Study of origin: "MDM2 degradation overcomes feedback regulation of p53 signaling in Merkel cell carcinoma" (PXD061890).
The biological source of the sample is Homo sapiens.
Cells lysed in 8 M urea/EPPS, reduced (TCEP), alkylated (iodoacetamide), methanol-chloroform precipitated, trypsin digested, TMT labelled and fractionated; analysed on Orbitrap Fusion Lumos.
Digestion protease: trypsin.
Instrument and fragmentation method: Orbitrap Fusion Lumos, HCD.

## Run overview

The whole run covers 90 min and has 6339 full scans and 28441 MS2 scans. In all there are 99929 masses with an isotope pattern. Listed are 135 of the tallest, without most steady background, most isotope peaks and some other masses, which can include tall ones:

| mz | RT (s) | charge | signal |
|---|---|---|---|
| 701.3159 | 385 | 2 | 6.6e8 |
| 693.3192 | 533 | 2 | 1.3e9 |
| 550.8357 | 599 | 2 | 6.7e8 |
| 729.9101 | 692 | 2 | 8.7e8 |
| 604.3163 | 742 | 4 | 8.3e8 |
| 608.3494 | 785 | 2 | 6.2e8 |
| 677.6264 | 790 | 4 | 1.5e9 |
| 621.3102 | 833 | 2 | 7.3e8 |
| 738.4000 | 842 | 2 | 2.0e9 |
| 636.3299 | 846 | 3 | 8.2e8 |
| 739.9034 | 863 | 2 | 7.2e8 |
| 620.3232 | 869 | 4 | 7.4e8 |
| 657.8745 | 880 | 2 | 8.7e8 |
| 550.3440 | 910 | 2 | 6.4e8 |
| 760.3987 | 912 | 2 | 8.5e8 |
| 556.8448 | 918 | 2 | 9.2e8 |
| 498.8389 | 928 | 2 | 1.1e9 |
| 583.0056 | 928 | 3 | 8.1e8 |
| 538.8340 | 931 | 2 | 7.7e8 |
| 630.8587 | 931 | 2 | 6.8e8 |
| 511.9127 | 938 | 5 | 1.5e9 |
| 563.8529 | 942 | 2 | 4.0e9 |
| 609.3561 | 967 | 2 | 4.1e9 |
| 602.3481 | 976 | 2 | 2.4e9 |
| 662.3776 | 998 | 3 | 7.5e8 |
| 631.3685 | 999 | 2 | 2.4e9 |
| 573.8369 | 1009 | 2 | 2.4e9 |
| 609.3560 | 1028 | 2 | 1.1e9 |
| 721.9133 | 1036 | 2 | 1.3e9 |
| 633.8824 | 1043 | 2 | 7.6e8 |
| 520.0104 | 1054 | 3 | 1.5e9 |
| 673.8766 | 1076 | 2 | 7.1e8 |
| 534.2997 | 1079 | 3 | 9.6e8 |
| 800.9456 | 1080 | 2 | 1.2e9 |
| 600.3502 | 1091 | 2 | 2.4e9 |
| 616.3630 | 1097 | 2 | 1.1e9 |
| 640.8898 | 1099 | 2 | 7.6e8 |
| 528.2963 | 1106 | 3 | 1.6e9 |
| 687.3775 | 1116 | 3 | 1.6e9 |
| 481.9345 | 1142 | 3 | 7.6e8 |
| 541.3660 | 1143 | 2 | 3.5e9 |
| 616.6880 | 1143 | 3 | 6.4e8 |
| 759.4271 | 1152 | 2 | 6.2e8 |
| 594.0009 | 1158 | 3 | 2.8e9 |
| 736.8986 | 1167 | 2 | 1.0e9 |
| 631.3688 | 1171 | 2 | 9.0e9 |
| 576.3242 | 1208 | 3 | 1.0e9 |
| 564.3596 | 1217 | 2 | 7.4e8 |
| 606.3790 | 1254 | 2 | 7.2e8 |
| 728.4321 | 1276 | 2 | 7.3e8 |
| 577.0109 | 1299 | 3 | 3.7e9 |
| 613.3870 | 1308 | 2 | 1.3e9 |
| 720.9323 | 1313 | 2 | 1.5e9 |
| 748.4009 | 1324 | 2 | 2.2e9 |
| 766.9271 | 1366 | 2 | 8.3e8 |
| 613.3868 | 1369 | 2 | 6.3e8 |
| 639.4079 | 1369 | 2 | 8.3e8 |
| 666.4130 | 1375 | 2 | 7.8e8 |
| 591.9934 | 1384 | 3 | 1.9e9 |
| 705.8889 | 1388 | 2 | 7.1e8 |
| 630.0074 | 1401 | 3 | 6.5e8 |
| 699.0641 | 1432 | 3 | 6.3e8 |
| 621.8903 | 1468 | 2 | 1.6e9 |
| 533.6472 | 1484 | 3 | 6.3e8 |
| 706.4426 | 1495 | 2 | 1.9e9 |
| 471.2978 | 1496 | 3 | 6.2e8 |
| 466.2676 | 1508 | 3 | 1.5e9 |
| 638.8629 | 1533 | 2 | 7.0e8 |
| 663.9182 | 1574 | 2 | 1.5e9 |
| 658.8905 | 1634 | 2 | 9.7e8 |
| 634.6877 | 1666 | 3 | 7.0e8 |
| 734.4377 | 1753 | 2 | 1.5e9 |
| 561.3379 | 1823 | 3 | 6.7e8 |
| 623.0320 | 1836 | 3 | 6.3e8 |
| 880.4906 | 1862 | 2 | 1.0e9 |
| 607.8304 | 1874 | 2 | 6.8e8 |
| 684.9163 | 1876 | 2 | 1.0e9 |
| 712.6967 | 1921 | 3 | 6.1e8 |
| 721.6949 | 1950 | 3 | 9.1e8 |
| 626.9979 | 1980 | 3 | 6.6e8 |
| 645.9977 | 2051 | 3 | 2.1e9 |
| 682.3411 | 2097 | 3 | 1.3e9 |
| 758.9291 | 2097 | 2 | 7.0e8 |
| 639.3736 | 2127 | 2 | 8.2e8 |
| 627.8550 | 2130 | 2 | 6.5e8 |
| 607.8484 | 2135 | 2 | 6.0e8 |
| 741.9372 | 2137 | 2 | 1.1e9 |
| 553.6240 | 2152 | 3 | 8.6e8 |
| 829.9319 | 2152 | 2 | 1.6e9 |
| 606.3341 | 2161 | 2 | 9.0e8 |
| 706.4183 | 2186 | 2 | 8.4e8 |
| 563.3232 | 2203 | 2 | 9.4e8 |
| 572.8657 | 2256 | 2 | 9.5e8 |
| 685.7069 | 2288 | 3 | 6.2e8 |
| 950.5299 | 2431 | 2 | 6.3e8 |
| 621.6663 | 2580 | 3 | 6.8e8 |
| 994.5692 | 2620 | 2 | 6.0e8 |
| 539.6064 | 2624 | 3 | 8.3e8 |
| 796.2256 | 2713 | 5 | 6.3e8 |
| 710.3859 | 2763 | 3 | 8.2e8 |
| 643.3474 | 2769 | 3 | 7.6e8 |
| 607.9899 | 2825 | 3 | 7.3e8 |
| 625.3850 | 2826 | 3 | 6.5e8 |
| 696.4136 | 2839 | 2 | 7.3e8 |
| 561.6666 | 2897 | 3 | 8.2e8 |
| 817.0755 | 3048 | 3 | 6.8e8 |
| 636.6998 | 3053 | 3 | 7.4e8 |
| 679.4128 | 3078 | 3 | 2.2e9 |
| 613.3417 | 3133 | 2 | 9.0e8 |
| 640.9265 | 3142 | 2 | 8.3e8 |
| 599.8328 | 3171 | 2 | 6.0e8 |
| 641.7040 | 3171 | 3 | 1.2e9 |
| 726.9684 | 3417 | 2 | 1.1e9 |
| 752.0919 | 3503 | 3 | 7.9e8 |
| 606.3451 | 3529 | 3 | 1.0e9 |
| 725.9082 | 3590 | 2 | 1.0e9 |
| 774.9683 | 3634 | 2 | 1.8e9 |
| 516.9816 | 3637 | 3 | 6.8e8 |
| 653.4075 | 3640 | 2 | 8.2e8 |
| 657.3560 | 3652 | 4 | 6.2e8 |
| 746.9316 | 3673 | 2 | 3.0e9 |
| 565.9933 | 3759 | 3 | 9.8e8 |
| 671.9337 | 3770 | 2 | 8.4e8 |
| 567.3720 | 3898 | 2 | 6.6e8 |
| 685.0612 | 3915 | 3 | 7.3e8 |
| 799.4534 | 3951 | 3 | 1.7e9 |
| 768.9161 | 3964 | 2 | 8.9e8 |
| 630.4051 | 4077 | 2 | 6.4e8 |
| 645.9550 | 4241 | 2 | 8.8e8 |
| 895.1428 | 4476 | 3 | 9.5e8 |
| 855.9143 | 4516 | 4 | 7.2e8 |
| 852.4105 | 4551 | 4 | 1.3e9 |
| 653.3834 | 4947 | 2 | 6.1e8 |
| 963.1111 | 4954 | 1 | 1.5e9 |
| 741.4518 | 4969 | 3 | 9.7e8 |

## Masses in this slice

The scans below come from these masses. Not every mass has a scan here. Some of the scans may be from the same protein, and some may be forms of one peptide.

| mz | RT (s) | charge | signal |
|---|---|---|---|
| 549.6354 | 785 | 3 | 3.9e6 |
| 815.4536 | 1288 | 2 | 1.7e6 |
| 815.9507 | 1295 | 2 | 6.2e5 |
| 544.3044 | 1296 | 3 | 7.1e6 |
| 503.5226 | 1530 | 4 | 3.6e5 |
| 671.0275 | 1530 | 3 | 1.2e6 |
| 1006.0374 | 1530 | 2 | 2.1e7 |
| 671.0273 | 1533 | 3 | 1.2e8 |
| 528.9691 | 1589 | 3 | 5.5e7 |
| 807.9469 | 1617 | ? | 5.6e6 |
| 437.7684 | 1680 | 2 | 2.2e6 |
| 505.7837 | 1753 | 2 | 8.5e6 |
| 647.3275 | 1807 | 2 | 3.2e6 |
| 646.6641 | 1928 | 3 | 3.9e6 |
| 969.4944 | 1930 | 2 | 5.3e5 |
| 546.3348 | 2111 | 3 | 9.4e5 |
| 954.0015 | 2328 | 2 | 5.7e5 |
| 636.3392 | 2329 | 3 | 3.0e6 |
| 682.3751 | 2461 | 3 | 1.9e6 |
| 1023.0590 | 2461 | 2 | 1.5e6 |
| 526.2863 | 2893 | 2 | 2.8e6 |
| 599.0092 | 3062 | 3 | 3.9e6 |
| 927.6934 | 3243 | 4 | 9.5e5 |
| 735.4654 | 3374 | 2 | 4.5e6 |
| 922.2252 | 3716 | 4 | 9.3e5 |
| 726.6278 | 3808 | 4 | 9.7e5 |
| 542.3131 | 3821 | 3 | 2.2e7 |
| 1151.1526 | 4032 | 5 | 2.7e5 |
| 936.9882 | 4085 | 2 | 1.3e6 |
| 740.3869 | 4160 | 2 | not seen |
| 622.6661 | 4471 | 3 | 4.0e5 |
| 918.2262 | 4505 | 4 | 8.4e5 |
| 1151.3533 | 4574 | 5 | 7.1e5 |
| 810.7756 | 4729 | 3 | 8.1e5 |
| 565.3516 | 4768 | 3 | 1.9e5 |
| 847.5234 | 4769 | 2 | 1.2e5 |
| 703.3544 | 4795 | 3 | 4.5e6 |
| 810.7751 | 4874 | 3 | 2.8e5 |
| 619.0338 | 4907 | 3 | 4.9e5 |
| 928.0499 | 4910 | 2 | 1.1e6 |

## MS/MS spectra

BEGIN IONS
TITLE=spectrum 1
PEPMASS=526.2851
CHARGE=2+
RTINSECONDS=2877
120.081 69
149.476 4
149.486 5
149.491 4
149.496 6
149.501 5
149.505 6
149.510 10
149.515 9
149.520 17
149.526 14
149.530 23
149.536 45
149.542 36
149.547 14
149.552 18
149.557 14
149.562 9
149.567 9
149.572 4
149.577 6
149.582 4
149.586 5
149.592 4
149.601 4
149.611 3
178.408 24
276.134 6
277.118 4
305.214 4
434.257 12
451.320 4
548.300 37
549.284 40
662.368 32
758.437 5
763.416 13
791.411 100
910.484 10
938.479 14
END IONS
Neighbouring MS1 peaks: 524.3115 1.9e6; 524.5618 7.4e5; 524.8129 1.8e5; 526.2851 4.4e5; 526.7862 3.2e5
Rank 1: not identified

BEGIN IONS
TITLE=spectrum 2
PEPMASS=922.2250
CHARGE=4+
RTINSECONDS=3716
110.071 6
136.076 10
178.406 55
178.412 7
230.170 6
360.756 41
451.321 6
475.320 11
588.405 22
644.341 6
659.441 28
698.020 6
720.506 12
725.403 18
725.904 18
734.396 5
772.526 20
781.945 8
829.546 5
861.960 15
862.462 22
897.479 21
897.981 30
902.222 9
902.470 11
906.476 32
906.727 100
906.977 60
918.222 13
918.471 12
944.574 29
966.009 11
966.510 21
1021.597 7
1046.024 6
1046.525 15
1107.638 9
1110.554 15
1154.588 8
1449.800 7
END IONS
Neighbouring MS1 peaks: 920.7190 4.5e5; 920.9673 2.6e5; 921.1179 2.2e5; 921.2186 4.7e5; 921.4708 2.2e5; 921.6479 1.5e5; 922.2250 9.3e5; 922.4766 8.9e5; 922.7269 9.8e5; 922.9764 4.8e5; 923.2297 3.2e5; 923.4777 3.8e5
Rank 1: [TMTpro]-GLLALGDYM[Oxidation]NVQC[Carbamidomethyl]HAC[Carbamidomethyl]IGGTNVGEDIRK[TMTpro] [secure]
From: Eukaryotic initiation factor 4A-III (EIF4A3, P38919)
Labelled peaks:
mz,ion
360.756,y3 2+
897.981,y14 2+ 13C
944.574,b7
659.441,b4
862.462,y13 2+ 13C
588.405,b3
897.479,y14 2+
966.510,y15 2+ 13C
772.526,b5
725.904,y11 2+ 13C
725.403,y11 2+
861.960,y13 2+
720.506,y3
966.009,y15 2+
475.320,b2
136.076,imm Y
1107.638,b8
781.945,y12 2+
1021.597,y6
1449.800,y11
451.321,y1
110.071,imm H
1046.024,y16 2+
644.341,y15 3+
829.546,b6

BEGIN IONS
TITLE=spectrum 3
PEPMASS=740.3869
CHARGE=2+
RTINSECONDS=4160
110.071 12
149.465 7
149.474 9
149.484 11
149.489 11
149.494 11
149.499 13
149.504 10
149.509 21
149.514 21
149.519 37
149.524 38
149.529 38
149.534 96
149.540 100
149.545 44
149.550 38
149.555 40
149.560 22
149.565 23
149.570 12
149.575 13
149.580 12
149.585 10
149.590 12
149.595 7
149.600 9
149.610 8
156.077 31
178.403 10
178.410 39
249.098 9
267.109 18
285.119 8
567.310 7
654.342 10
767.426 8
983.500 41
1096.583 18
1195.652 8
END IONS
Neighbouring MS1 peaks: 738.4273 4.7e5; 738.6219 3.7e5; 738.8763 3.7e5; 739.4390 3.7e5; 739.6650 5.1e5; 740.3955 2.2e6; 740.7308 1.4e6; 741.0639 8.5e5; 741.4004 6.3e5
Rank 1: [TMTpro]-FDSLTDLVEH [secure]
From: Tyrosine-protein phosphatase non-receptor type 11 (PTPN11, Q06124) (or a close relative)
Labelled peaks:
mz,ion
983.500,b6
156.077,y1
1096.583,b7
267.109,y2-H2O
110.071,imm H
654.342,b3
285.119,y2
767.426,b4
1195.652,b8
567.310,b2

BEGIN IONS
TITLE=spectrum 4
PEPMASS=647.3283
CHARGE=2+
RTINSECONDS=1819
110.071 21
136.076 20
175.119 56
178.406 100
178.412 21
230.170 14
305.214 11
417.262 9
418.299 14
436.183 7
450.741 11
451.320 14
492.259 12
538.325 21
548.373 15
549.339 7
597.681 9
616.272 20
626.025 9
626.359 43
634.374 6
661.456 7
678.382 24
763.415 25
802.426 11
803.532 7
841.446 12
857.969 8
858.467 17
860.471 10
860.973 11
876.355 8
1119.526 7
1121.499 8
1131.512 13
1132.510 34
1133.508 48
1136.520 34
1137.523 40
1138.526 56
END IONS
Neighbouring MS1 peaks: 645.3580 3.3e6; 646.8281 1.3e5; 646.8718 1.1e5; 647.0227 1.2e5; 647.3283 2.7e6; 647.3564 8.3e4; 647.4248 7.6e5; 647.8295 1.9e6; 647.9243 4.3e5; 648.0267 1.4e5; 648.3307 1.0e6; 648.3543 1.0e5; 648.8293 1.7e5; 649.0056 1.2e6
Rank 1: [TMTpro]-LMEYYDR [secure]
From: Malonate--CoA ligase ACSF3, mitochondrial (ACSF3, Q4G176)
Labelled peaks:
mz,ion
175.119,y1
678.382,b3
136.076,imm Y
616.272,y4
418.299,b1
841.446,b4
305.214,cleaved tag
876.355,y6
1119.526,b6
549.339,b2
436.183,y3-NH3

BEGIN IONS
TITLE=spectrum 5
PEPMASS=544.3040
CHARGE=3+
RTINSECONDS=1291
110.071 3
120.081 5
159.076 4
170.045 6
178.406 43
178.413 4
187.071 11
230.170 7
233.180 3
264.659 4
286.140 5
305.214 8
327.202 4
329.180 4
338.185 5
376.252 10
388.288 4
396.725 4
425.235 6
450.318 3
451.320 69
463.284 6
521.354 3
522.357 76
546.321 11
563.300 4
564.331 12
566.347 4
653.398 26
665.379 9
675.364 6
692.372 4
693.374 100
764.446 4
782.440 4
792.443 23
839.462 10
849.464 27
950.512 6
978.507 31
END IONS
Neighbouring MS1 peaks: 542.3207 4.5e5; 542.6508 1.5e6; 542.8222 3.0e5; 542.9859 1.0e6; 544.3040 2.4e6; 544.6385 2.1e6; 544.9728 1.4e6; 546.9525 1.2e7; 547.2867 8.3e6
Rank 1: [TMTpro]-ASTEVGEMAK[TMTpro] [secure]
From: Adenylate kinase 4, mitochondrial (AK4, P27144)
Labelled peaks:
mz,ion
693.374,b4
522.357,y2
451.320,y1
978.507,b7
849.464,b6
653.398,y3
792.443,b5
564.331,b3
546.321,b3-H2O
187.071,internal GE
376.252,b1
839.462,y5
665.379,a4
305.214,cleaved tag
463.284,b2
675.364,b4-H2O
950.512,a7
286.140,internal EVG
782.440,y4
764.446,a5
159.076,internal GE-CO
327.202,y3 2+

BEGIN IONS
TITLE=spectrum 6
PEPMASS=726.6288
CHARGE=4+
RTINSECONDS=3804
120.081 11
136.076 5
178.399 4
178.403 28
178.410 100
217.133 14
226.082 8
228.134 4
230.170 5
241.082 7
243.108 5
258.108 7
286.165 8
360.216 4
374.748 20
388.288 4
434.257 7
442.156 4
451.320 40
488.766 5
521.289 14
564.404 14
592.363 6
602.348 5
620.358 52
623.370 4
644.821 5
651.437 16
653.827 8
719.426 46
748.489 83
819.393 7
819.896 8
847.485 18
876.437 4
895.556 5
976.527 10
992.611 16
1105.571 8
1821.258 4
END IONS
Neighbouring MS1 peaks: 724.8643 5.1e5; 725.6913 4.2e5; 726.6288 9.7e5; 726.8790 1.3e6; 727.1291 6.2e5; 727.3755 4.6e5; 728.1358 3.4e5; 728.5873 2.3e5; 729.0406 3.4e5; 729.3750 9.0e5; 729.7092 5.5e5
Rank 1: [TMTpro]-ESVVQEENSFSENQPFPSLK[TMTpro] [secure]
From: Glycerophosphocholine phosphodiesterase GPCPD1 (GPCPD1, Q9NPB8)
Labelled peaks:
mz,ion
748.489,y4
620.358,b3
719.426,b4
451.320,y1
374.748,y4 2+
847.485,b5
651.437,y3
992.611,y6
564.404,y2
521.289,b2
120.081,imm F
976.527,b6
1105.571,b7
258.108,internal QE
434.257,b1
592.363,a3
602.348,b3-H2O
243.108,internal NQ
895.556,y5
228.134,internal VQ

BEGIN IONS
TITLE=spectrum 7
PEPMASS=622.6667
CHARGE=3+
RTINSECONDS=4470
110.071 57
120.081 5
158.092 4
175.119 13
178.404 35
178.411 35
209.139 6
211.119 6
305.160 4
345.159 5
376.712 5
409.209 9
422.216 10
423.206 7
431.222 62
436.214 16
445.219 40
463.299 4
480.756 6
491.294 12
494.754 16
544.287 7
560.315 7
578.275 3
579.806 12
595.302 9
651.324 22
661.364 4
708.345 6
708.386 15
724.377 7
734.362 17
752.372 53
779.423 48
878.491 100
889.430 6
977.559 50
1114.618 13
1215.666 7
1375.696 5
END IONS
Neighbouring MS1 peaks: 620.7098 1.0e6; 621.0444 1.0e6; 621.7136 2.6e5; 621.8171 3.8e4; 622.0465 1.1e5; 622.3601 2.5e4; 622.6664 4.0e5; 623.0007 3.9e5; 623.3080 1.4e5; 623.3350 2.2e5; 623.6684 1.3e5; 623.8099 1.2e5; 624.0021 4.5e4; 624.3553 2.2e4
Rank 1: [TMTpro]-WC[Carbamidomethyl]THVVALC[Carbamidomethyl]LFR [secure]
From: Zinc finger SWIM domain-containing protein 8 (ZSWIM8, A7E2V4)
Labelled peaks:
mz,ion
878.491,y7
110.071,imm H
752.372,b3
977.559,y8
779.423,y6
445.219,b4 2+
651.324,b2
734.362,b3-H2O
436.214,b4-H2O 2+
494.754,b5 2+
708.386,y5
1114.618,y9
175.119,y1
579.806,b7 2+
491.294,b1
595.302,y4
724.377,a3
1215.666,y10
544.287,b6 2+
889.430,b4
1375.696,y11
120.081,imm F
345.159,internal ALC[Carbamidomethyl]
305.160,y2-NH3
463.299,a1
158.092,y1-NH3
578.275,y4-NH3

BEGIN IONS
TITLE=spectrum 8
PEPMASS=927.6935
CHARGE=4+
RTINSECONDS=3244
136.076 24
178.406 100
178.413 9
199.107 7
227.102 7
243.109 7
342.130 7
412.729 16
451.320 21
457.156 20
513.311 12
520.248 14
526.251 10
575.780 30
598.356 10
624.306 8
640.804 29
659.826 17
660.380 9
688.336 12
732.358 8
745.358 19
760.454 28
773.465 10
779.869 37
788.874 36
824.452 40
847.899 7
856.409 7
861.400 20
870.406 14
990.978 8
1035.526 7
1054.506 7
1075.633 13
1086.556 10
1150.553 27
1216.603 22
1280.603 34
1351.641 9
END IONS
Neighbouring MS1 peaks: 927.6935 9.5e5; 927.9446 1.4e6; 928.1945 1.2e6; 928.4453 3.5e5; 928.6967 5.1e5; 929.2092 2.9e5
Rank 1: [TMTpro]-AHFIM[Oxidation]DDPAGNSYLQNVYAPEDDPEM[Oxidation]K[TMTpro] [secure]
From: Zinc finger protein ZPR1 (ZPR1, O75312)
Labelled peaks:
mz,ion
824.452,y4
779.869,b12-H2O 2+
788.874,b12 2+
1280.603,y8
575.780,b7 2+
640.804,y8 2+
760.454,y4-CH4SO
1150.553,b7
136.076,imm Y
1216.603,y8-CH4SO
451.320,y1
861.400,b13-H2O 2+
457.156,internal PEDD
745.358,b11 2+
659.826,b9 2+
412.729,y4 2+
870.406,b13 2+
513.311,b2
688.336,b10 2+
773.465,b4
1086.556,b7-CH4SO
598.356,y2
1351.641,y9
660.380,b3
624.306,b8 2+
990.978,b15 2+
199.107,internal PE-CO
1054.506,y6
243.109,internal QN
342.130,internal PED
227.102,internal PE
1035.526,b6

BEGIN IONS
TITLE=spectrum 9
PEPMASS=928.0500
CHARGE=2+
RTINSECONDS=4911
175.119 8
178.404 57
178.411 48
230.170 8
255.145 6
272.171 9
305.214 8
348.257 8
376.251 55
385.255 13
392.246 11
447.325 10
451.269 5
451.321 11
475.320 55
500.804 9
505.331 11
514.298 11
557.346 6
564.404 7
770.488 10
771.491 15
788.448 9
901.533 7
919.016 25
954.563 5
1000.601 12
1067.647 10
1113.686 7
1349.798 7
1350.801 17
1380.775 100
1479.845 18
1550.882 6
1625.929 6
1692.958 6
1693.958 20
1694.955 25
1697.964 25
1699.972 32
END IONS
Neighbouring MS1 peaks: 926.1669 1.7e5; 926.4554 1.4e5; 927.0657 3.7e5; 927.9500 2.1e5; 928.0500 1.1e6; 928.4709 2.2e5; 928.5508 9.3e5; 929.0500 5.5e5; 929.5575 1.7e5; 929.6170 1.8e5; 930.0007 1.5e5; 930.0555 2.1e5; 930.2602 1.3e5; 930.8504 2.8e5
Rank 1: [TMTpro]-AVPSELVLVEEIPR [secure]
From: Malonate--CoA ligase ACSF3, mitochondrial (ACSF3, Q4G176)
Labelled peaks:
mz,ion
1380.775,y12
475.320,b2
376.251,b1
1479.845,y13
385.255,y3
1000.601,b7
514.298,y4
1067.647,y9
447.325,a2
272.171,y2
788.448,b5
305.214,cleaved tag
348.257,a1
175.119,y1
1113.686,b8
901.533,b6
255.145,y2-NH3
954.563,y8

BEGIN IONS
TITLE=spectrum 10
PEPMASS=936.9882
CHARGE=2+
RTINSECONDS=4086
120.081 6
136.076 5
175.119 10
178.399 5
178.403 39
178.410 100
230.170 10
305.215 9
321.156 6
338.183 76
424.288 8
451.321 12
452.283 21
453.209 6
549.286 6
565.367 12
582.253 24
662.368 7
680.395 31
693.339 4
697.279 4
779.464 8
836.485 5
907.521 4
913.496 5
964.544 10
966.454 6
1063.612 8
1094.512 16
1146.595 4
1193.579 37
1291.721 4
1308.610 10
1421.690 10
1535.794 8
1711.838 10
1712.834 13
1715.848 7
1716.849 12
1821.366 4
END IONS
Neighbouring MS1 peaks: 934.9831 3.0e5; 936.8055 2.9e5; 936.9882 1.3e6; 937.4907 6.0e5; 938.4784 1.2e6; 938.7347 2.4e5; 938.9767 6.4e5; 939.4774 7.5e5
Rank 1: [TMTpro]-FIDVGAGVIDEDYR [secure]
From: Isoform 2 of Deoxyuridine 5'-triphosphate nucleotidohydrolase, mitochondrial (DUT, P33316-2) (or a close relative)
Labelled peaks:
mz,ion
338.183,y2
1193.579,y11
680.395,b3
582.253,y4
452.283,b1
1094.512,y10
565.367,b2
1421.690,y13
964.544,b7
1308.610,y12
175.119,y1
305.215,cleaved tag
779.464,b4
1063.612,b8
1535.794,b12
424.288,a1
453.209,y3
966.454,y8
120.081,imm F
321.156,y2-NH3
836.485,b5
136.076,imm Y
907.521,b6
1291.721,b10
697.279,y5

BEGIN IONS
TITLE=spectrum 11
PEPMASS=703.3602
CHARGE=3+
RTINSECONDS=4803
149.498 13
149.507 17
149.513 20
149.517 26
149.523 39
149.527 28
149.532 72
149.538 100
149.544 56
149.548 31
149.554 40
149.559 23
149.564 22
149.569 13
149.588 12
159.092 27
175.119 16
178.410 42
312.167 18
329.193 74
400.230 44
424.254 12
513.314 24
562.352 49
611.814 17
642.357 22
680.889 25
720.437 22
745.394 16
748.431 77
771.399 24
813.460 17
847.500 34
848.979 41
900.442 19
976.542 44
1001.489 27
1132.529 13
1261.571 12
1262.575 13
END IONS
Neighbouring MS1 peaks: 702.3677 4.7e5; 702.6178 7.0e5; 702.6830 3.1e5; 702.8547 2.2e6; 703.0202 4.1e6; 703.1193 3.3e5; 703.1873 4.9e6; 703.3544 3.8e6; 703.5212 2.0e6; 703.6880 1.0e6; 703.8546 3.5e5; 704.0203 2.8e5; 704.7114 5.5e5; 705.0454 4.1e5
Rank 1: [TMTpro]-SLGWVEMTEEELAPGR [secure]
From: Amyloid beta precursor protein binding family B member 1 (APBB1, O00213)
Labelled peaks:
mz,ion
748.431,b4
329.193,y3
562.352,b3
976.542,b6
400.230,y4
847.500,b5
1001.489,y9
159.092,imm W
771.399,y7
513.314,y5
720.437,a4
642.357,y6
900.442,y8
312.167,y3-NH3
175.119,y1
1262.575,y11 13C
1132.529,y10
1261.571,y11

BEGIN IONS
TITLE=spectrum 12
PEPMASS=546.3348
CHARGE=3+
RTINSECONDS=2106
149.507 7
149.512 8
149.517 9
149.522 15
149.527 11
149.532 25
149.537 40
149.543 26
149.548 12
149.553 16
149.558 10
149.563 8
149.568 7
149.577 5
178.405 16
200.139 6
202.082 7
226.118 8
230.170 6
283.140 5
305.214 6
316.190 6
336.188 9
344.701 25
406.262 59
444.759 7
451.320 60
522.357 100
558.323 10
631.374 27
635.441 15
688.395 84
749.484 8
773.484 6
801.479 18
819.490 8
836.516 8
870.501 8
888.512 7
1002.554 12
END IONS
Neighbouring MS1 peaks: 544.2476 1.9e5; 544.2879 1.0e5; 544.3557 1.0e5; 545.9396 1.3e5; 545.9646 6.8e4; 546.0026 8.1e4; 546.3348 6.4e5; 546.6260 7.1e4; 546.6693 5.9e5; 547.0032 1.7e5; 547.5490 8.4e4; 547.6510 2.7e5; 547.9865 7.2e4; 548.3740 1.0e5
Rank 1: [TMTpro]-TPQGLSNLAK[TMTpro] [secure]
From: EKC/KEOPS complex subunit TP53RK (TP53RK, Q96S44)
Labelled peaks:
mz,ion
522.357,y2
688.395,b4
451.320,y1
406.262,b1
631.374,b3
801.479,b5
635.441,y3
1002.554,b7
749.484,y4
226.118,internal PQ
870.501,b6-H2O
836.516,y5
819.490,y5-NH3
202.082,internal SN
888.512,b6
773.484,a5
305.214,cleaved tag
283.140,internal PQG

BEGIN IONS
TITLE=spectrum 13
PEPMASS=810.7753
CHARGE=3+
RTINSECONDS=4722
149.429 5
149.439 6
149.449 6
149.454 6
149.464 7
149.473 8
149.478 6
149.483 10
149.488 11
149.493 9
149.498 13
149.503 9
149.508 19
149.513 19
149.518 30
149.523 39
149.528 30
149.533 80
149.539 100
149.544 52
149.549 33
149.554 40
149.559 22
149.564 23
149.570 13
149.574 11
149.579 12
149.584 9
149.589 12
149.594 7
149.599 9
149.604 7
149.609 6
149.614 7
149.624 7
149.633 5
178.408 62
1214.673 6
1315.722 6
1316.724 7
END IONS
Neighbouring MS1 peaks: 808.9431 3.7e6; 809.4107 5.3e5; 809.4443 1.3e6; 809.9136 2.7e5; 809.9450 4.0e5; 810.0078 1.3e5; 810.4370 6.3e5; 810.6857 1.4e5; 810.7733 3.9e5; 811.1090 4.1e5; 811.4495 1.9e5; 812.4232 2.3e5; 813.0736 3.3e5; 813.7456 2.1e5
Rank 1: [TMTpro]-W[Oxidation]FHPNITGVEAENLLLTR [outside chance] / [TMTpro]-WFH[Oxidation]PNITGVEAENLLLTR [outside chance] / [TMTpro]-WFHP[Oxidation]NITGVEAENLLLTR [outside chance]
These differ only in where the modification sits.
From: Tyrosine-protein phosphatase non-receptor type 11 (PTPN11, Q06124), if the peptide is right
Labelled peaks, assuming the first:
mz,ion
1316.724,y12 13C
1214.673,y11
1315.722,y12

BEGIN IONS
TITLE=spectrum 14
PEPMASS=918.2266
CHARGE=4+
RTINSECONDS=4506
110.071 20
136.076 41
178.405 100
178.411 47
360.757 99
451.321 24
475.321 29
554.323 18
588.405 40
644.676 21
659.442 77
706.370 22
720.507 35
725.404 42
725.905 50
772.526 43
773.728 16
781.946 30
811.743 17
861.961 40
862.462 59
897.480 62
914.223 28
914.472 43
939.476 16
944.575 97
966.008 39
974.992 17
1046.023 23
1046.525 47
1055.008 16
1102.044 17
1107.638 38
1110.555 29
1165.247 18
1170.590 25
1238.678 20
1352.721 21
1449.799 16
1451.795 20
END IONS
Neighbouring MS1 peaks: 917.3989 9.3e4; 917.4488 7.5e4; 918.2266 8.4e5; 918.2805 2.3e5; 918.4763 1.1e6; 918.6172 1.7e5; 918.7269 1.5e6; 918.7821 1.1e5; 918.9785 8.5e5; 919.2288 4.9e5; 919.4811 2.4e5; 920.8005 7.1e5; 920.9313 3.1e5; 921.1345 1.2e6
Compared with scan 2, the neutral mass is about 15.99 Da lighter. Shared peaks include scan 2's y3 2+, y11, y11 2+, y12 2+, y13 2+, y14 2+, y15 2+ and y16 2+.
Rank 1: [TMTpro]-GLLALGDYMNVQC[Carbamidomethyl]HAC[Carbamidomethyl]IGGTNVGEDIRK[TMTpro] [secure]
From: Eukaryotic initiation factor 4A-III (EIF4A3, P38919)
Labelled peaks:
mz,ion
360.757,y3 2+
944.575,b7
659.442,b4
897.480,y14 2+
862.462,y13 2+ 13C
725.905,y11 2+ 13C
1046.525,y16 2+ 13C
772.526,b5
725.404,y11 2+
136.076,imm Y
588.405,b3
861.961,y13 2+
966.008,y15 2+
1107.638,b8
720.507,y3
781.946,y12 2+
475.321,b2
451.321,y1
1046.023,y16 2+
1352.721,b10
110.071,imm H
1238.678,b9
1451.795,b11
1102.044,b17-H2O 2+
1449.799,y11

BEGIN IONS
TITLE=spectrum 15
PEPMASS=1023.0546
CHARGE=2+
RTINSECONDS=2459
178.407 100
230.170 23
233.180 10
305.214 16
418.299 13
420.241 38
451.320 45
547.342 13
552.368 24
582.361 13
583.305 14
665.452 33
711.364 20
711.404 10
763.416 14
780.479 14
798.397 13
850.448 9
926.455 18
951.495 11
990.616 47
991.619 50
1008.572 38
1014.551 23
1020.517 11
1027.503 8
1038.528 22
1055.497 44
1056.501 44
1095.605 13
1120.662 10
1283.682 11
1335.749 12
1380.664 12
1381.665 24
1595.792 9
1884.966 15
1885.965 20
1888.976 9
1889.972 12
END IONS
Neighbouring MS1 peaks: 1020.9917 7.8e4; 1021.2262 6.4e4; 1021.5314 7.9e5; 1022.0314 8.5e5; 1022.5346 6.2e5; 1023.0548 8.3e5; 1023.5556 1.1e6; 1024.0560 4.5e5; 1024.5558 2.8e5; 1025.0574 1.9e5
Rank 1: [TMTpro]-DYQSQEPLDLTK[TMTpro] [secure]
From: Cordon-bleu protein-like 1 (COBLL1, Q53SF7)
Labelled peaks:
mz,ion
991.619,y6 13C
990.616,y6
451.320,y1
1056.501,b6 13C
1055.497,b6
420.241,b1
665.452,y3
552.368,y2
1014.551,precursor-NH3 2+
711.364,b3
926.455,b5
305.214,cleaved tag
780.479,y4
583.305,b2
798.397,b4
1380.664,b9
1027.503,a6

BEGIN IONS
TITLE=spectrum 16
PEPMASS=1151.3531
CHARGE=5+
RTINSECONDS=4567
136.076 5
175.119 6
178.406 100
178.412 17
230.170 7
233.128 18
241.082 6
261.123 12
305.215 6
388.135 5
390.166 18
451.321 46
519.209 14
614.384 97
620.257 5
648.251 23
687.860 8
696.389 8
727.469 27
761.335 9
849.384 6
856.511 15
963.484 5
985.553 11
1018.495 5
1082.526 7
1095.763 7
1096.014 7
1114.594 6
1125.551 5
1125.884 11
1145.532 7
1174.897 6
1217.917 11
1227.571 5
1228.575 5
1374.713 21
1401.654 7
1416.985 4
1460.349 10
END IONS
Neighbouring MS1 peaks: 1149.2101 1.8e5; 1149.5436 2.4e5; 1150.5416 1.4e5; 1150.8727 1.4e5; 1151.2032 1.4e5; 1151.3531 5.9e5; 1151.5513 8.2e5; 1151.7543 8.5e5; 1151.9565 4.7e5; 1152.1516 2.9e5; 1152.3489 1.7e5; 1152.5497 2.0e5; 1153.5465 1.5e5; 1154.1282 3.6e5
Rank 1: [TMTpro]-YLDEGETDEDK[TMTpro]MEEYK[TMTpro]DELEM[Oxidation]QQDEENLPYEEEIYK[TMTpro] isolated at M+1 [favoured] / [TMTpro]-YLDEGETDEDK[TMTpro]M[Oxidation]EEYK[TMTpro]DELEMQQDEENLPYEEEIYK[TMTpro] isolated at M+1 [outside chance]
These differ only in where the modification sits.
From: N(6)-adenosine-methyltransferase non-catalytic subunit METTL14 (METTL14, Q9HCE5)
Labelled peaks, assuming the first:
mz,ion
614.384,y2
451.321,y1
727.469,y3
648.251,internal PYEEE
1374.713,y8
233.128,internal PY-CO
390.166,internal PYE
856.511,y4
519.209,internal ELEM[Oxidation]
261.123,internal PY
1125.884,b20 3+ 13C
985.553,y5
761.335,internal PYEEEI
687.860,y8 2+
696.389,b3
1082.526,b13 2+
305.215,cleaved tag
1114.594,y6
1228.575,b15 2+
388.135,internal EEE
136.076,imm Y
1227.571,b8
963.484,b16 3+
1125.551,b20 3+

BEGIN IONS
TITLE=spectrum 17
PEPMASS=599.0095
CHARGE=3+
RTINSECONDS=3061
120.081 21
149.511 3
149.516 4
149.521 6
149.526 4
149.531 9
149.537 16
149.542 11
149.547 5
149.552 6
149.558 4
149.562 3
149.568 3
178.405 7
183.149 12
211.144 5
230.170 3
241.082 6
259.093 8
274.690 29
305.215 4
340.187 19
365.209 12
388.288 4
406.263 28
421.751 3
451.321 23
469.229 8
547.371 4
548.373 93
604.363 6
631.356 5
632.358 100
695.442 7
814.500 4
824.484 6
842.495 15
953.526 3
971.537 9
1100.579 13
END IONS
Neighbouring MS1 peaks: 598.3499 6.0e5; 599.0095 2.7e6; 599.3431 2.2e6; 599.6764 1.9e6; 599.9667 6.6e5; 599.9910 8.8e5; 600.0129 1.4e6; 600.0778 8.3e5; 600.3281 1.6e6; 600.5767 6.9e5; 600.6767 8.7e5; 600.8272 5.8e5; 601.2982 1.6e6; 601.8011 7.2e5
Rank 1: [TMTpro]-TPEPLEEFPK[TMTpro] [secure]
From: Myb-related protein B (MYBL2, P10244)
Labelled peaks:
mz,ion
632.358,b3
548.373,y2
274.690,y2 2+
406.263,b1
451.321,y1
120.081,imm F
340.187,internal EPL
842.495,b5
1100.579,b7
183.149,internal PL-CO
971.537,b6
469.229,internal EPLE
259.093,internal EE
695.442,y3
241.082,internal EE-H2O
604.363,a3
824.484,y4
211.144,internal PL
305.215,cleaved tag
814.500,a5
953.526,y5

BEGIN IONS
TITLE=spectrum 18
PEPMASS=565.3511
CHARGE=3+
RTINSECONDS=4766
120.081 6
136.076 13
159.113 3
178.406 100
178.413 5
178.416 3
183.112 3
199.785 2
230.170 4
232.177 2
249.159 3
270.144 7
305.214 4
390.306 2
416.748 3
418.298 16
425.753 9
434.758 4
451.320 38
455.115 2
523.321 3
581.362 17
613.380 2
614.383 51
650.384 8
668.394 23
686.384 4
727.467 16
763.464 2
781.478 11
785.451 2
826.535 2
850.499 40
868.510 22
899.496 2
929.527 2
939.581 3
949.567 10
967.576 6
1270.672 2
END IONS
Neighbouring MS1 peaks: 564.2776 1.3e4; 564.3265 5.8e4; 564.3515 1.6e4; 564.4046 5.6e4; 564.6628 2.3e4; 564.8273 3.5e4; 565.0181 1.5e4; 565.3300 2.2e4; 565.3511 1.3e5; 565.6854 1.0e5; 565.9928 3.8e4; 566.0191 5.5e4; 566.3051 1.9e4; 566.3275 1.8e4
Rank 1: [TMTpro]-LYSLSVLYK[TMTpro] [secure]
From: Synaptobrevin homolog YKT6 (YKT6, O15498)
Labelled peaks:
mz,ion
614.383,y2
850.499,b5-H2O
451.320,y1
668.394,b3
868.510,b5
581.362,b2
418.298,b1
727.467,y3
136.076,imm Y
781.478,b4
949.567,b6-H2O
650.384,b3-H2O
967.576,b6
305.214,cleaved tag
939.581,a6
826.535,y4
390.306,a1
763.464,b4-H2O

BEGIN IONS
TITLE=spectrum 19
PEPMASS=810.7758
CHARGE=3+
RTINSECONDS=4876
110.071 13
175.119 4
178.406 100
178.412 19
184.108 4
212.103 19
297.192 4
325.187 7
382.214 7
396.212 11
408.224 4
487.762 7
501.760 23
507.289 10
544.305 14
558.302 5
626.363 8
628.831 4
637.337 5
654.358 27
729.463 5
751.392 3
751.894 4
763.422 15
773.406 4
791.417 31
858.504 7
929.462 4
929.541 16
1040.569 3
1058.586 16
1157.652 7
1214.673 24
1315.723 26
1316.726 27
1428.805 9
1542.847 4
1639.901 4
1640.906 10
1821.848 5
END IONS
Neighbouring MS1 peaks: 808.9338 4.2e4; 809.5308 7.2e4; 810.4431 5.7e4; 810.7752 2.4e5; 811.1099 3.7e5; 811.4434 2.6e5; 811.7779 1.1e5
Rank 1: [TMTpro]-W[Oxidation]FHPNITGVEAENLLLTR [probable]
From: Tyrosine-protein phosphatase non-receptor type 11 (PTPN11, Q06124)
Labelled peaks:
mz,ion
791.417,b3
1316.726,y12 13C
654.358,b2
1315.723,y12
1214.673,y11
501.760,b5 2+
212.103,internal PN
929.541,y8
1058.586,y9
763.422,a3
110.071,imm H
396.212,b3 2+
507.289,b1
1428.805,y13
626.363,a2
1157.652,y10
325.187,internal PNI
858.504,y7
558.302,b6 2+
729.463,y6
637.337,b8 2+
175.119,y1
1542.847,y14
184.108,internal PN-CO
1639.901,y15
751.894,b10 2+ 13C
773.406,b3-H2O
751.392,b10 2+
1040.569,y9-H2O

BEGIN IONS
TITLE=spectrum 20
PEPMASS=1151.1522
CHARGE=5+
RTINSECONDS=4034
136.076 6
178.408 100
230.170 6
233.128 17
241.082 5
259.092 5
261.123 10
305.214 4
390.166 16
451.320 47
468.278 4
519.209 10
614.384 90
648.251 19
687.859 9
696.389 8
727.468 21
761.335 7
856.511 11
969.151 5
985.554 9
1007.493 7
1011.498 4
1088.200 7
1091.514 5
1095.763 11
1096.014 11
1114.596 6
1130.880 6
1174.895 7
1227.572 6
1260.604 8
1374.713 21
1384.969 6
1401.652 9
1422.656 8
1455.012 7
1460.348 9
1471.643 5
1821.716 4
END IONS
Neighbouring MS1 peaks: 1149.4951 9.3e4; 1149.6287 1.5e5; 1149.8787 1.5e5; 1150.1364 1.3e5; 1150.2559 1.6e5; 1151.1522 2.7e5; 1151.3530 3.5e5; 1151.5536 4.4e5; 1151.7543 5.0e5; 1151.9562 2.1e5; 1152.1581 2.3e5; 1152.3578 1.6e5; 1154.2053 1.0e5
Rank 1: [TMTpro]-YLDEGETDEDK[TMTpro]MEEYK[TMTpro]DELEM[Oxidation]QQDEENLPYEEEIYK[TMTpro] [uncertain] / [TMTpro]-YLDEGETDEDK[TMTpro]M[Oxidation]EEYK[TMTpro]DELEMQQDEENLPYEEEIYK[TMTpro] [uncertain]
These differ only in where the modification sits.
From: N(6)-adenosine-methyltransferase non-catalytic subunit METTL14 (METTL14, Q9HCE5)
Labelled peaks, assuming the first:
mz,ion
614.384,y2
451.320,y1
1374.713,y8
727.468,y3
648.251,internal PYEEE
233.128,internal PY-CO
390.166,internal PYE
856.511,y4
519.209,internal ELEM[Oxidation]
261.123,internal PY
687.859,y8 2+
985.554,y5
696.389,b3
761.335,internal PYEEEI
1227.572,b8
1114.596,y6
136.076,imm Y
259.092,internal EE
241.082,internal EE-H2O
1471.643,b10
468.278,b1
305.214,cleaved tag
1011.498,b6

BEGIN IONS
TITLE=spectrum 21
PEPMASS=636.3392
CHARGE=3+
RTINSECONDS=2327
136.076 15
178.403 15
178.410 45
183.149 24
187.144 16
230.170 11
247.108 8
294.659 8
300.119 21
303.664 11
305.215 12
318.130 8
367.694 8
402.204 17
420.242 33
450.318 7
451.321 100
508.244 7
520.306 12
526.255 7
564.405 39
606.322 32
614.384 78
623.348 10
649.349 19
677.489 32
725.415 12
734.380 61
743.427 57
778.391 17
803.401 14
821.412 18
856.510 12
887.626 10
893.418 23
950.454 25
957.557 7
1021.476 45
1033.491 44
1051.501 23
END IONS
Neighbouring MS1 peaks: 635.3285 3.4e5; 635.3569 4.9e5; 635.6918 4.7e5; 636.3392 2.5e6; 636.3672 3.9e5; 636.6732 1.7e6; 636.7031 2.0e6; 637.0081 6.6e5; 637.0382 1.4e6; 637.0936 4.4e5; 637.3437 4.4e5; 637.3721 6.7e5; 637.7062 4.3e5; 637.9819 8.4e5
Rank 1: [TMTpro]-DWQSETIEYK[TMTpro] [secure]
From: Cordon-bleu protein-like 1 (COBLL1, Q53SF7)
Labelled peaks:
mz,ion
451.321,y1
614.384,y2
734.380,b3
743.427,y3
1033.491,b6-H2O
420.242,b1
606.322,b2
950.454,b5
1051.501,b6
300.119,internal SET-H2O
821.412,b4
136.076,imm Y
803.401,b4-H2O
725.415,y3-H2O
856.510,y4
305.215,cleaved tag
318.130,internal SET
957.557,y5

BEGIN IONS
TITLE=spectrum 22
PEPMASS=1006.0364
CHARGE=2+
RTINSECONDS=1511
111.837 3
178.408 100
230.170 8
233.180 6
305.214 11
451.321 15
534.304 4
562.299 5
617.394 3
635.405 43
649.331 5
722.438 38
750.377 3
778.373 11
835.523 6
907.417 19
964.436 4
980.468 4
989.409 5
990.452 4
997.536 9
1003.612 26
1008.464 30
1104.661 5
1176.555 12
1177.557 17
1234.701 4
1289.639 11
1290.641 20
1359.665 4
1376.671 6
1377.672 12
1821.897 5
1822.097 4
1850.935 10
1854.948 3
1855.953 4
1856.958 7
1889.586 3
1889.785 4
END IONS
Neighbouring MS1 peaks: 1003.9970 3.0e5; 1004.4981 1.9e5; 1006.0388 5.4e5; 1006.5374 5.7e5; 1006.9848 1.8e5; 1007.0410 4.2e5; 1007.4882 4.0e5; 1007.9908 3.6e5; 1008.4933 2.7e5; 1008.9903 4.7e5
Rank 1: [TMTpro]-PC[Carbamidomethyl]SEETPAISPSK[TMTpro] [secure]
From: Isoform 2 of Deoxyuridine 5'-triphosphate nucleotidohydrolase, mitochondrial (DUT, P33316-2)
Labelled peaks:
mz,ion
635.405,y3
722.438,y4
1008.464,b6
1003.612,y7
907.417,b5
1177.557,b8 13C
451.321,y1
1176.555,b8
1289.639,b9
305.214,cleaved tag
778.373,b4
1376.671,b10
835.523,y5
562.299,b2
1104.661,y8
649.331,b3
980.468,a6
534.304,a2
990.452,b6-H2O
750.377,a4
617.394,y3-H2O

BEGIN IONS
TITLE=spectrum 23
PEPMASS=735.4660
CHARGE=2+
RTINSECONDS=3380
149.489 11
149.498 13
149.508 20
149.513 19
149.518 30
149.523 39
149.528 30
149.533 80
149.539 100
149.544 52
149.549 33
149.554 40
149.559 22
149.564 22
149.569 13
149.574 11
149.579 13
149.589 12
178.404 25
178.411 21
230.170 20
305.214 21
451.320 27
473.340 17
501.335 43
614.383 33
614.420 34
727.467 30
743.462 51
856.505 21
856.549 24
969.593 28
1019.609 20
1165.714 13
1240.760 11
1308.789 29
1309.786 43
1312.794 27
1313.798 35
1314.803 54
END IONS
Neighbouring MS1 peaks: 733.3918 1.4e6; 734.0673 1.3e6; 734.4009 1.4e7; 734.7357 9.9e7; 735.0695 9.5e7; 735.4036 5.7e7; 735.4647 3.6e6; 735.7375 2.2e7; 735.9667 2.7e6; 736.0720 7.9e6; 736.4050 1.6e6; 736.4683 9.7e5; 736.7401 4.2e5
Rank 1: [TMTpro]-PVIELYK[TMTpro] [secure]
From: Adenylate kinase 4, mitochondrial (AK4, P27144)
Labelled peaks:
mz,ion
743.462,b4
501.335,b2
614.420,b3
614.383,y2
727.467,y3
969.593,y5
451.320,y1
856.549,b5
305.214,cleaved tag
856.505,y4
1019.609,b6
473.340,a2

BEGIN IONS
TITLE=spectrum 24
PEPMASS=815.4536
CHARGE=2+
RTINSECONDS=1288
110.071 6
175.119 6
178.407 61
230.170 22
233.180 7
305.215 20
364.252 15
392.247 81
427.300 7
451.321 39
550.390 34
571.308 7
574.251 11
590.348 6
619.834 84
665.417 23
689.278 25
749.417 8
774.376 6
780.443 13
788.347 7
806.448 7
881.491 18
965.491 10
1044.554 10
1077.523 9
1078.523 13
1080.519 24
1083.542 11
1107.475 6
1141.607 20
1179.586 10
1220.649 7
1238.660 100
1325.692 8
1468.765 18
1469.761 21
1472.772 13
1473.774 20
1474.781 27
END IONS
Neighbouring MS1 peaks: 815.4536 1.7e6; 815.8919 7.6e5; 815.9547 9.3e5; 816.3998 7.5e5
Rank 1: [TMTpro]-SPPYTDDVK[TMTpro] [secure]
From: Zinc finger SWIM domain-containing protein 8 (ZSWIM8, A7E2V4)
Labelled peaks:
mz,ion
1238.660,y8
619.834,y8 2+
392.247,b1
451.321,y1
550.390,y2
689.278,internal PPYTDD
1080.519,b7
665.417,y3
305.215,cleaved tag
1141.607,y7
881.491,y5
364.252,a1
780.443,y4
574.251,internal PPYTD
965.491,b6
1044.554,y6
1179.586,b8
749.417,b4
806.448,precursor-H2O 2+
1220.649,y8-H2O
571.308,y7 2+

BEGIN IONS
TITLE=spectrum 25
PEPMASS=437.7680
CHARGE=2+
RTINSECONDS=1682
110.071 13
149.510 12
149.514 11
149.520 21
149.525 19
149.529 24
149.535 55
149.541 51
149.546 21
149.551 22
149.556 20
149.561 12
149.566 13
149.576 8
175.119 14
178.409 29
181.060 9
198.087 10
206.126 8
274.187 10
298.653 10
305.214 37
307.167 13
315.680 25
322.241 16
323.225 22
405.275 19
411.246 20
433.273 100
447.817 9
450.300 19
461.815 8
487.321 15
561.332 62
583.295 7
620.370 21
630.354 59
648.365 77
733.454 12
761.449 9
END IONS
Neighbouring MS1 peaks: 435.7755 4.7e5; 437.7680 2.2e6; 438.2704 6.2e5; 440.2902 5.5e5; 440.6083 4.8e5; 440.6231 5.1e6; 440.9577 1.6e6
Rank 1: unassigned

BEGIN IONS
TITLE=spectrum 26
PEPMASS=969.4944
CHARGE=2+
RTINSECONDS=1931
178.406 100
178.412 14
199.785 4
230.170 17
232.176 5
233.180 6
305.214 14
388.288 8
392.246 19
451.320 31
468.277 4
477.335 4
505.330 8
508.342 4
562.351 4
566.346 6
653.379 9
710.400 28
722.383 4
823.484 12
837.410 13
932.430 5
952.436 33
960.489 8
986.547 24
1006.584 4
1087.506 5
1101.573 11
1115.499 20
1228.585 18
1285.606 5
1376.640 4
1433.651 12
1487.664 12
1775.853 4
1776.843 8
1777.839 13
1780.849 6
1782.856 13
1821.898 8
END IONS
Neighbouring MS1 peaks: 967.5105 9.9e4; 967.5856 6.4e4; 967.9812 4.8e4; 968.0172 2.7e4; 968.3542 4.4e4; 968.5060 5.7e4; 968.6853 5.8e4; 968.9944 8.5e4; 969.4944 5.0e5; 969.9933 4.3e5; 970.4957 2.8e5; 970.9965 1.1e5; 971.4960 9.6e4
Rank 1: [TMTpro]-SIGC[Carbamidomethyl]DDYLGSDK[TMTpro] [secure]
From: Thrombospondin type-1 domain-containing protein 4 (THSD4, Q6ZMP0)
Labelled peaks:
mz,ion
952.436,b6
451.320,y1
710.400,y4
986.547,y6
1115.499,b7
392.246,b1
1228.585,b8
305.214,cleaved tag
837.410,b5
823.484,y5
1487.664,b11
1433.651,y10
1101.573,y7
653.379,y3
960.489,precursor-H2O 2+
505.330,b2
566.346,y2
1087.506,a7
1285.606,b9
1376.640,y9
722.383,b4
477.335,a2
562.351,b3

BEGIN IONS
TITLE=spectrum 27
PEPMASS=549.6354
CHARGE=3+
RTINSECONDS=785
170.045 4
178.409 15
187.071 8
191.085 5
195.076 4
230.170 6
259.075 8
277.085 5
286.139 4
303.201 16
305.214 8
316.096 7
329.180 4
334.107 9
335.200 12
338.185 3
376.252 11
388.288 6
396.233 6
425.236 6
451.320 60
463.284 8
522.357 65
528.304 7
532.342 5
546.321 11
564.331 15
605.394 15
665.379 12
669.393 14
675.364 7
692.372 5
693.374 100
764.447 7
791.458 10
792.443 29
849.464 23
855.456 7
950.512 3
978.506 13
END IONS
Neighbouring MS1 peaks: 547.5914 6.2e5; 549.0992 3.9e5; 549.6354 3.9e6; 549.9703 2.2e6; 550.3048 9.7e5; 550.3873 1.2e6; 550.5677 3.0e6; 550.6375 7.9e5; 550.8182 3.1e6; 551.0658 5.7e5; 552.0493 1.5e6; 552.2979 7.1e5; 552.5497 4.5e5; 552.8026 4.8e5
Compared with scan 5, this peptide measures about 15.99 Da heavier. Recurring here: that scan's b2, b3, b4, b5, b6, b7, y1 and y2. Moved by the same mass, divided by the ion's charge: that scan's y3 to 669.393, y3 2+ to 335.200, y5 to 855.456.
Rank 1: [TMTpro]-ASTEVGEM[Oxidation]AK[TMTpro] [secure]
From: Adenylate kinase 4, mitochondrial (AK4, P27144)
Labelled peaks:
mz,ion
693.374,b4
522.357,y2
451.320,y1
792.443,b5
849.464,b6
303.201,y3-CH4SO 2+
564.331,b3
605.394,y3-CH4SO
669.393,y3
978.506,b7
335.200,y3 2+
665.379,a4
376.252,b1
546.321,b3-H2O
791.458,y5-CH4SO
334.107,internal GEM[Oxidation]
463.284,b2
305.214,cleaved tag
187.071,internal GE
259.075,internal EM[Oxidation]-H2O
675.364,b4-H2O
316.096,internal GEM[Oxidation]-H2O
855.456,y5
764.447,a5
528.304,precursor-CH4SO 3+
277.085,internal EM[Oxidation]
286.139,internal EVG
950.512,a7

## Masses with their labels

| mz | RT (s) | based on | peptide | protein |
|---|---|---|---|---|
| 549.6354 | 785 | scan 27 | [TMTpro]-ASTEVGEM[Oxidation]AK[TMTpro] | AK4 |
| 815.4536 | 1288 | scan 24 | [TMTpro]-SPPYTDDVK[TMTpro] | ZSWIM8 |
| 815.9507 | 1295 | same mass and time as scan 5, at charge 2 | [TMTpro]-ASTEVGEMAK[TMTpro] | AK4 |
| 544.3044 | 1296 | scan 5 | [TMTpro]-ASTEVGEMAK[TMTpro] | AK4 |
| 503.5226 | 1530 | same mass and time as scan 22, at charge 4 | [TMTpro]-PC[Carbamidomethyl]SEETPAISPSK[TMTpro] | DUT |
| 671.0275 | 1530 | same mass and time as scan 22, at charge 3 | [TMTpro]-PC[Carbamidomethyl]SEETPAISPSK[TMTpro] | DUT |
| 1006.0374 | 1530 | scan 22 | [TMTpro]-PC[Carbamidomethyl]SEETPAISPSK[TMTpro] | DUT |
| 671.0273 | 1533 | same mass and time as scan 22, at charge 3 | [TMTpro]-PC[Carbamidomethyl]SEETPAISPSK[TMTpro] | DUT |
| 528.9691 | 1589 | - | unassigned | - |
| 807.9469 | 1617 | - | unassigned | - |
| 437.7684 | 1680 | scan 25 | unassigned | - |
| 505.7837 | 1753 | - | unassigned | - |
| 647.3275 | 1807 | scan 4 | [TMTpro]-LMEYYDR | ACSF3 |
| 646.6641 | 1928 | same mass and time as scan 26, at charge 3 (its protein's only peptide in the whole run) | [TMTpro]-SIGC[Carbamidomethyl]DDYLGSDK[TMTpro] | THSD4 (rests on one peptide) |
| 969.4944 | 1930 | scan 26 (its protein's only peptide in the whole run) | [TMTpro]-SIGC[Carbamidomethyl]DDYLGSDK[TMTpro] | THSD4 (rests on one peptide) |
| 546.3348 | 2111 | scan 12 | [TMTpro]-TPQGLSNLAK[TMTpro] | TP53RK |
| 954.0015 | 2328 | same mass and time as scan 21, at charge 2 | [TMTpro]-DWQSETIEYK[TMTpro] | COBLL1 |
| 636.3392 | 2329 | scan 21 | [TMTpro]-DWQSETIEYK[TMTpro] | COBLL1 |
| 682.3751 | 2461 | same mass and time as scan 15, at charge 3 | [TMTpro]-DYQSQEPLDLTK[TMTpro] | COBLL1 |
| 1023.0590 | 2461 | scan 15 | [TMTpro]-DYQSQEPLDLTK[TMTpro] | COBLL1 |
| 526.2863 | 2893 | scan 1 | unassigned | - |
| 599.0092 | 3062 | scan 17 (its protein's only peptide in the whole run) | [TMTpro]-TPEPLEEFPK[TMTpro] | MYBL2 (rests on one peptide) |
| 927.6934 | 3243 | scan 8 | [TMTpro]-AHFIM[Oxidation]DDPAGNSYLQNVYAPEDDPEM[Oxidation]K[TMTpro] | ZPR1 |
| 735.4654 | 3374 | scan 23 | [TMTpro]-PVIELYK[TMTpro] | AK4 |
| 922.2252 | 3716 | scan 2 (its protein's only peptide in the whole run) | [TMTpro]-GLLALGDYM[Oxidation]NVQC[Carbamidomethyl]HAC[Carbamidomethyl]IGGTNVGEDIRK[TMTpro] | EIF4A3 (rests on one peptide) |
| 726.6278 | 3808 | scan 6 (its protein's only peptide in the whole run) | [TMTpro]-ESVVQEENSFSENQPFPSLK[TMTpro] | GPCPD1 (rests on one peptide) |
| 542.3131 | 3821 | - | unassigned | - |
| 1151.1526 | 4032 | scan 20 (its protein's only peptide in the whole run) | [TMTpro]-YLDEGETDEDK[TMTpro]MEEYK[TMTpro]DELEM[Oxidation]QQDEENLPYEEEIYK[TMTpro] (site uncertain) | METTL14 (rests on one peptide) |
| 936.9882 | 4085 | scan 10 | [TMTpro]-FIDVGAGVIDEDYR | DUT (or a close relative) |
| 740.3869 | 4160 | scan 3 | [TMTpro]-FDSLTDLVEH | PTPN11 (or a close relative) |
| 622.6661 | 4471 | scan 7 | [TMTpro]-WC[Carbamidomethyl]THVVALC[Carbamidomethyl]LFR | ZSWIM8 |
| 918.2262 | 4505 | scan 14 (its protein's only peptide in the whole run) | [TMTpro]-GLLALGDYMNVQC[Carbamidomethyl]HAC[Carbamidomethyl]IGGTNVGEDIRK[TMTpro] | EIF4A3 (rests on one peptide) |
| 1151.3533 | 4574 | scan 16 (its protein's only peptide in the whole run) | [TMTpro]-YLDEGETDEDK[TMTpro]MEEYK[TMTpro]DELEM[Oxidation]QQDEENLPYEEEIYK[TMTpro] isolated at M+1 (site uncertain) | METTL14 (rests on one peptide) |
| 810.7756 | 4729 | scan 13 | [TMTpro]-W[Oxidation]FHPNITGVEAENLLLTR (only a guess) | PTPN11, if the peptide is right |
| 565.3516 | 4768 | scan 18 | [TMTpro]-LYSLSVLYK[TMTpro] | YKT6 |
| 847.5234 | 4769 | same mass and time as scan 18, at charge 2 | [TMTpro]-LYSLSVLYK[TMTpro] | YKT6 |
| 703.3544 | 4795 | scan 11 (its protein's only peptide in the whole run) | [TMTpro]-SLGWVEMTEEELAPGR | APBB1 (rests on one peptide) |
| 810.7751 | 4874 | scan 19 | [TMTpro]-W[Oxidation]FHPNITGVEAENLLLTR | PTPN11 |
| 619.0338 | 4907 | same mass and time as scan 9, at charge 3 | [TMTpro]-AVPSELVLVEEIPR | ACSF3 |
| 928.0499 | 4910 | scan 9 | [TMTpro]-AVPSELVLVEEIPR | ACSF3 |

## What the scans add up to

- Scans 3 and 19: 2 peptides of Tyrosine-protein phosphatase non-receptor type 11 (PTPN11, Q06124). These scans cover residues 6-23 and 187-196 of its 593 residues. 1 of the peptides could also come from a close relative. Scan 13 may belong here too.
- Scans 4 and 9: 2 peptides of Malonate--CoA ligase ACSF3, mitochondrial (ACSF3, Q4G176). These scans cover residues 300-306 and 545-558 of its 576 residues.
- Scans 5, 23 and 27: 2 peptides of Adenylate kinase 4, mitochondrial (AK4, P27144). These scans cover residues 46-55 and 180-186 of its 223 residues.
- Scans 7 and 24: 2 peptides of Zinc finger SWIM domain-containing protein 8 (ZSWIM8, A7E2V4). These scans cover residues 196-207 and 1693-1701 of its 1837 residues.
- Scans 10 and 22: 2 peptides of Isoform 2 of Deoxyuridine 5'-triphosphate nucleotidohydrolase, mitochondrial (DUT, P33316-2). These scans cover residues 2-14 and 93-106 of its 164 residues. 1 of the peptides could also come from a close relative.
- Scans 15 and 21: 2 peptides of Cordon-bleu protein-like 1 (COBLL1, Q53SF7). These scans cover residues 192-203 and 747-756 of its 1128 residues.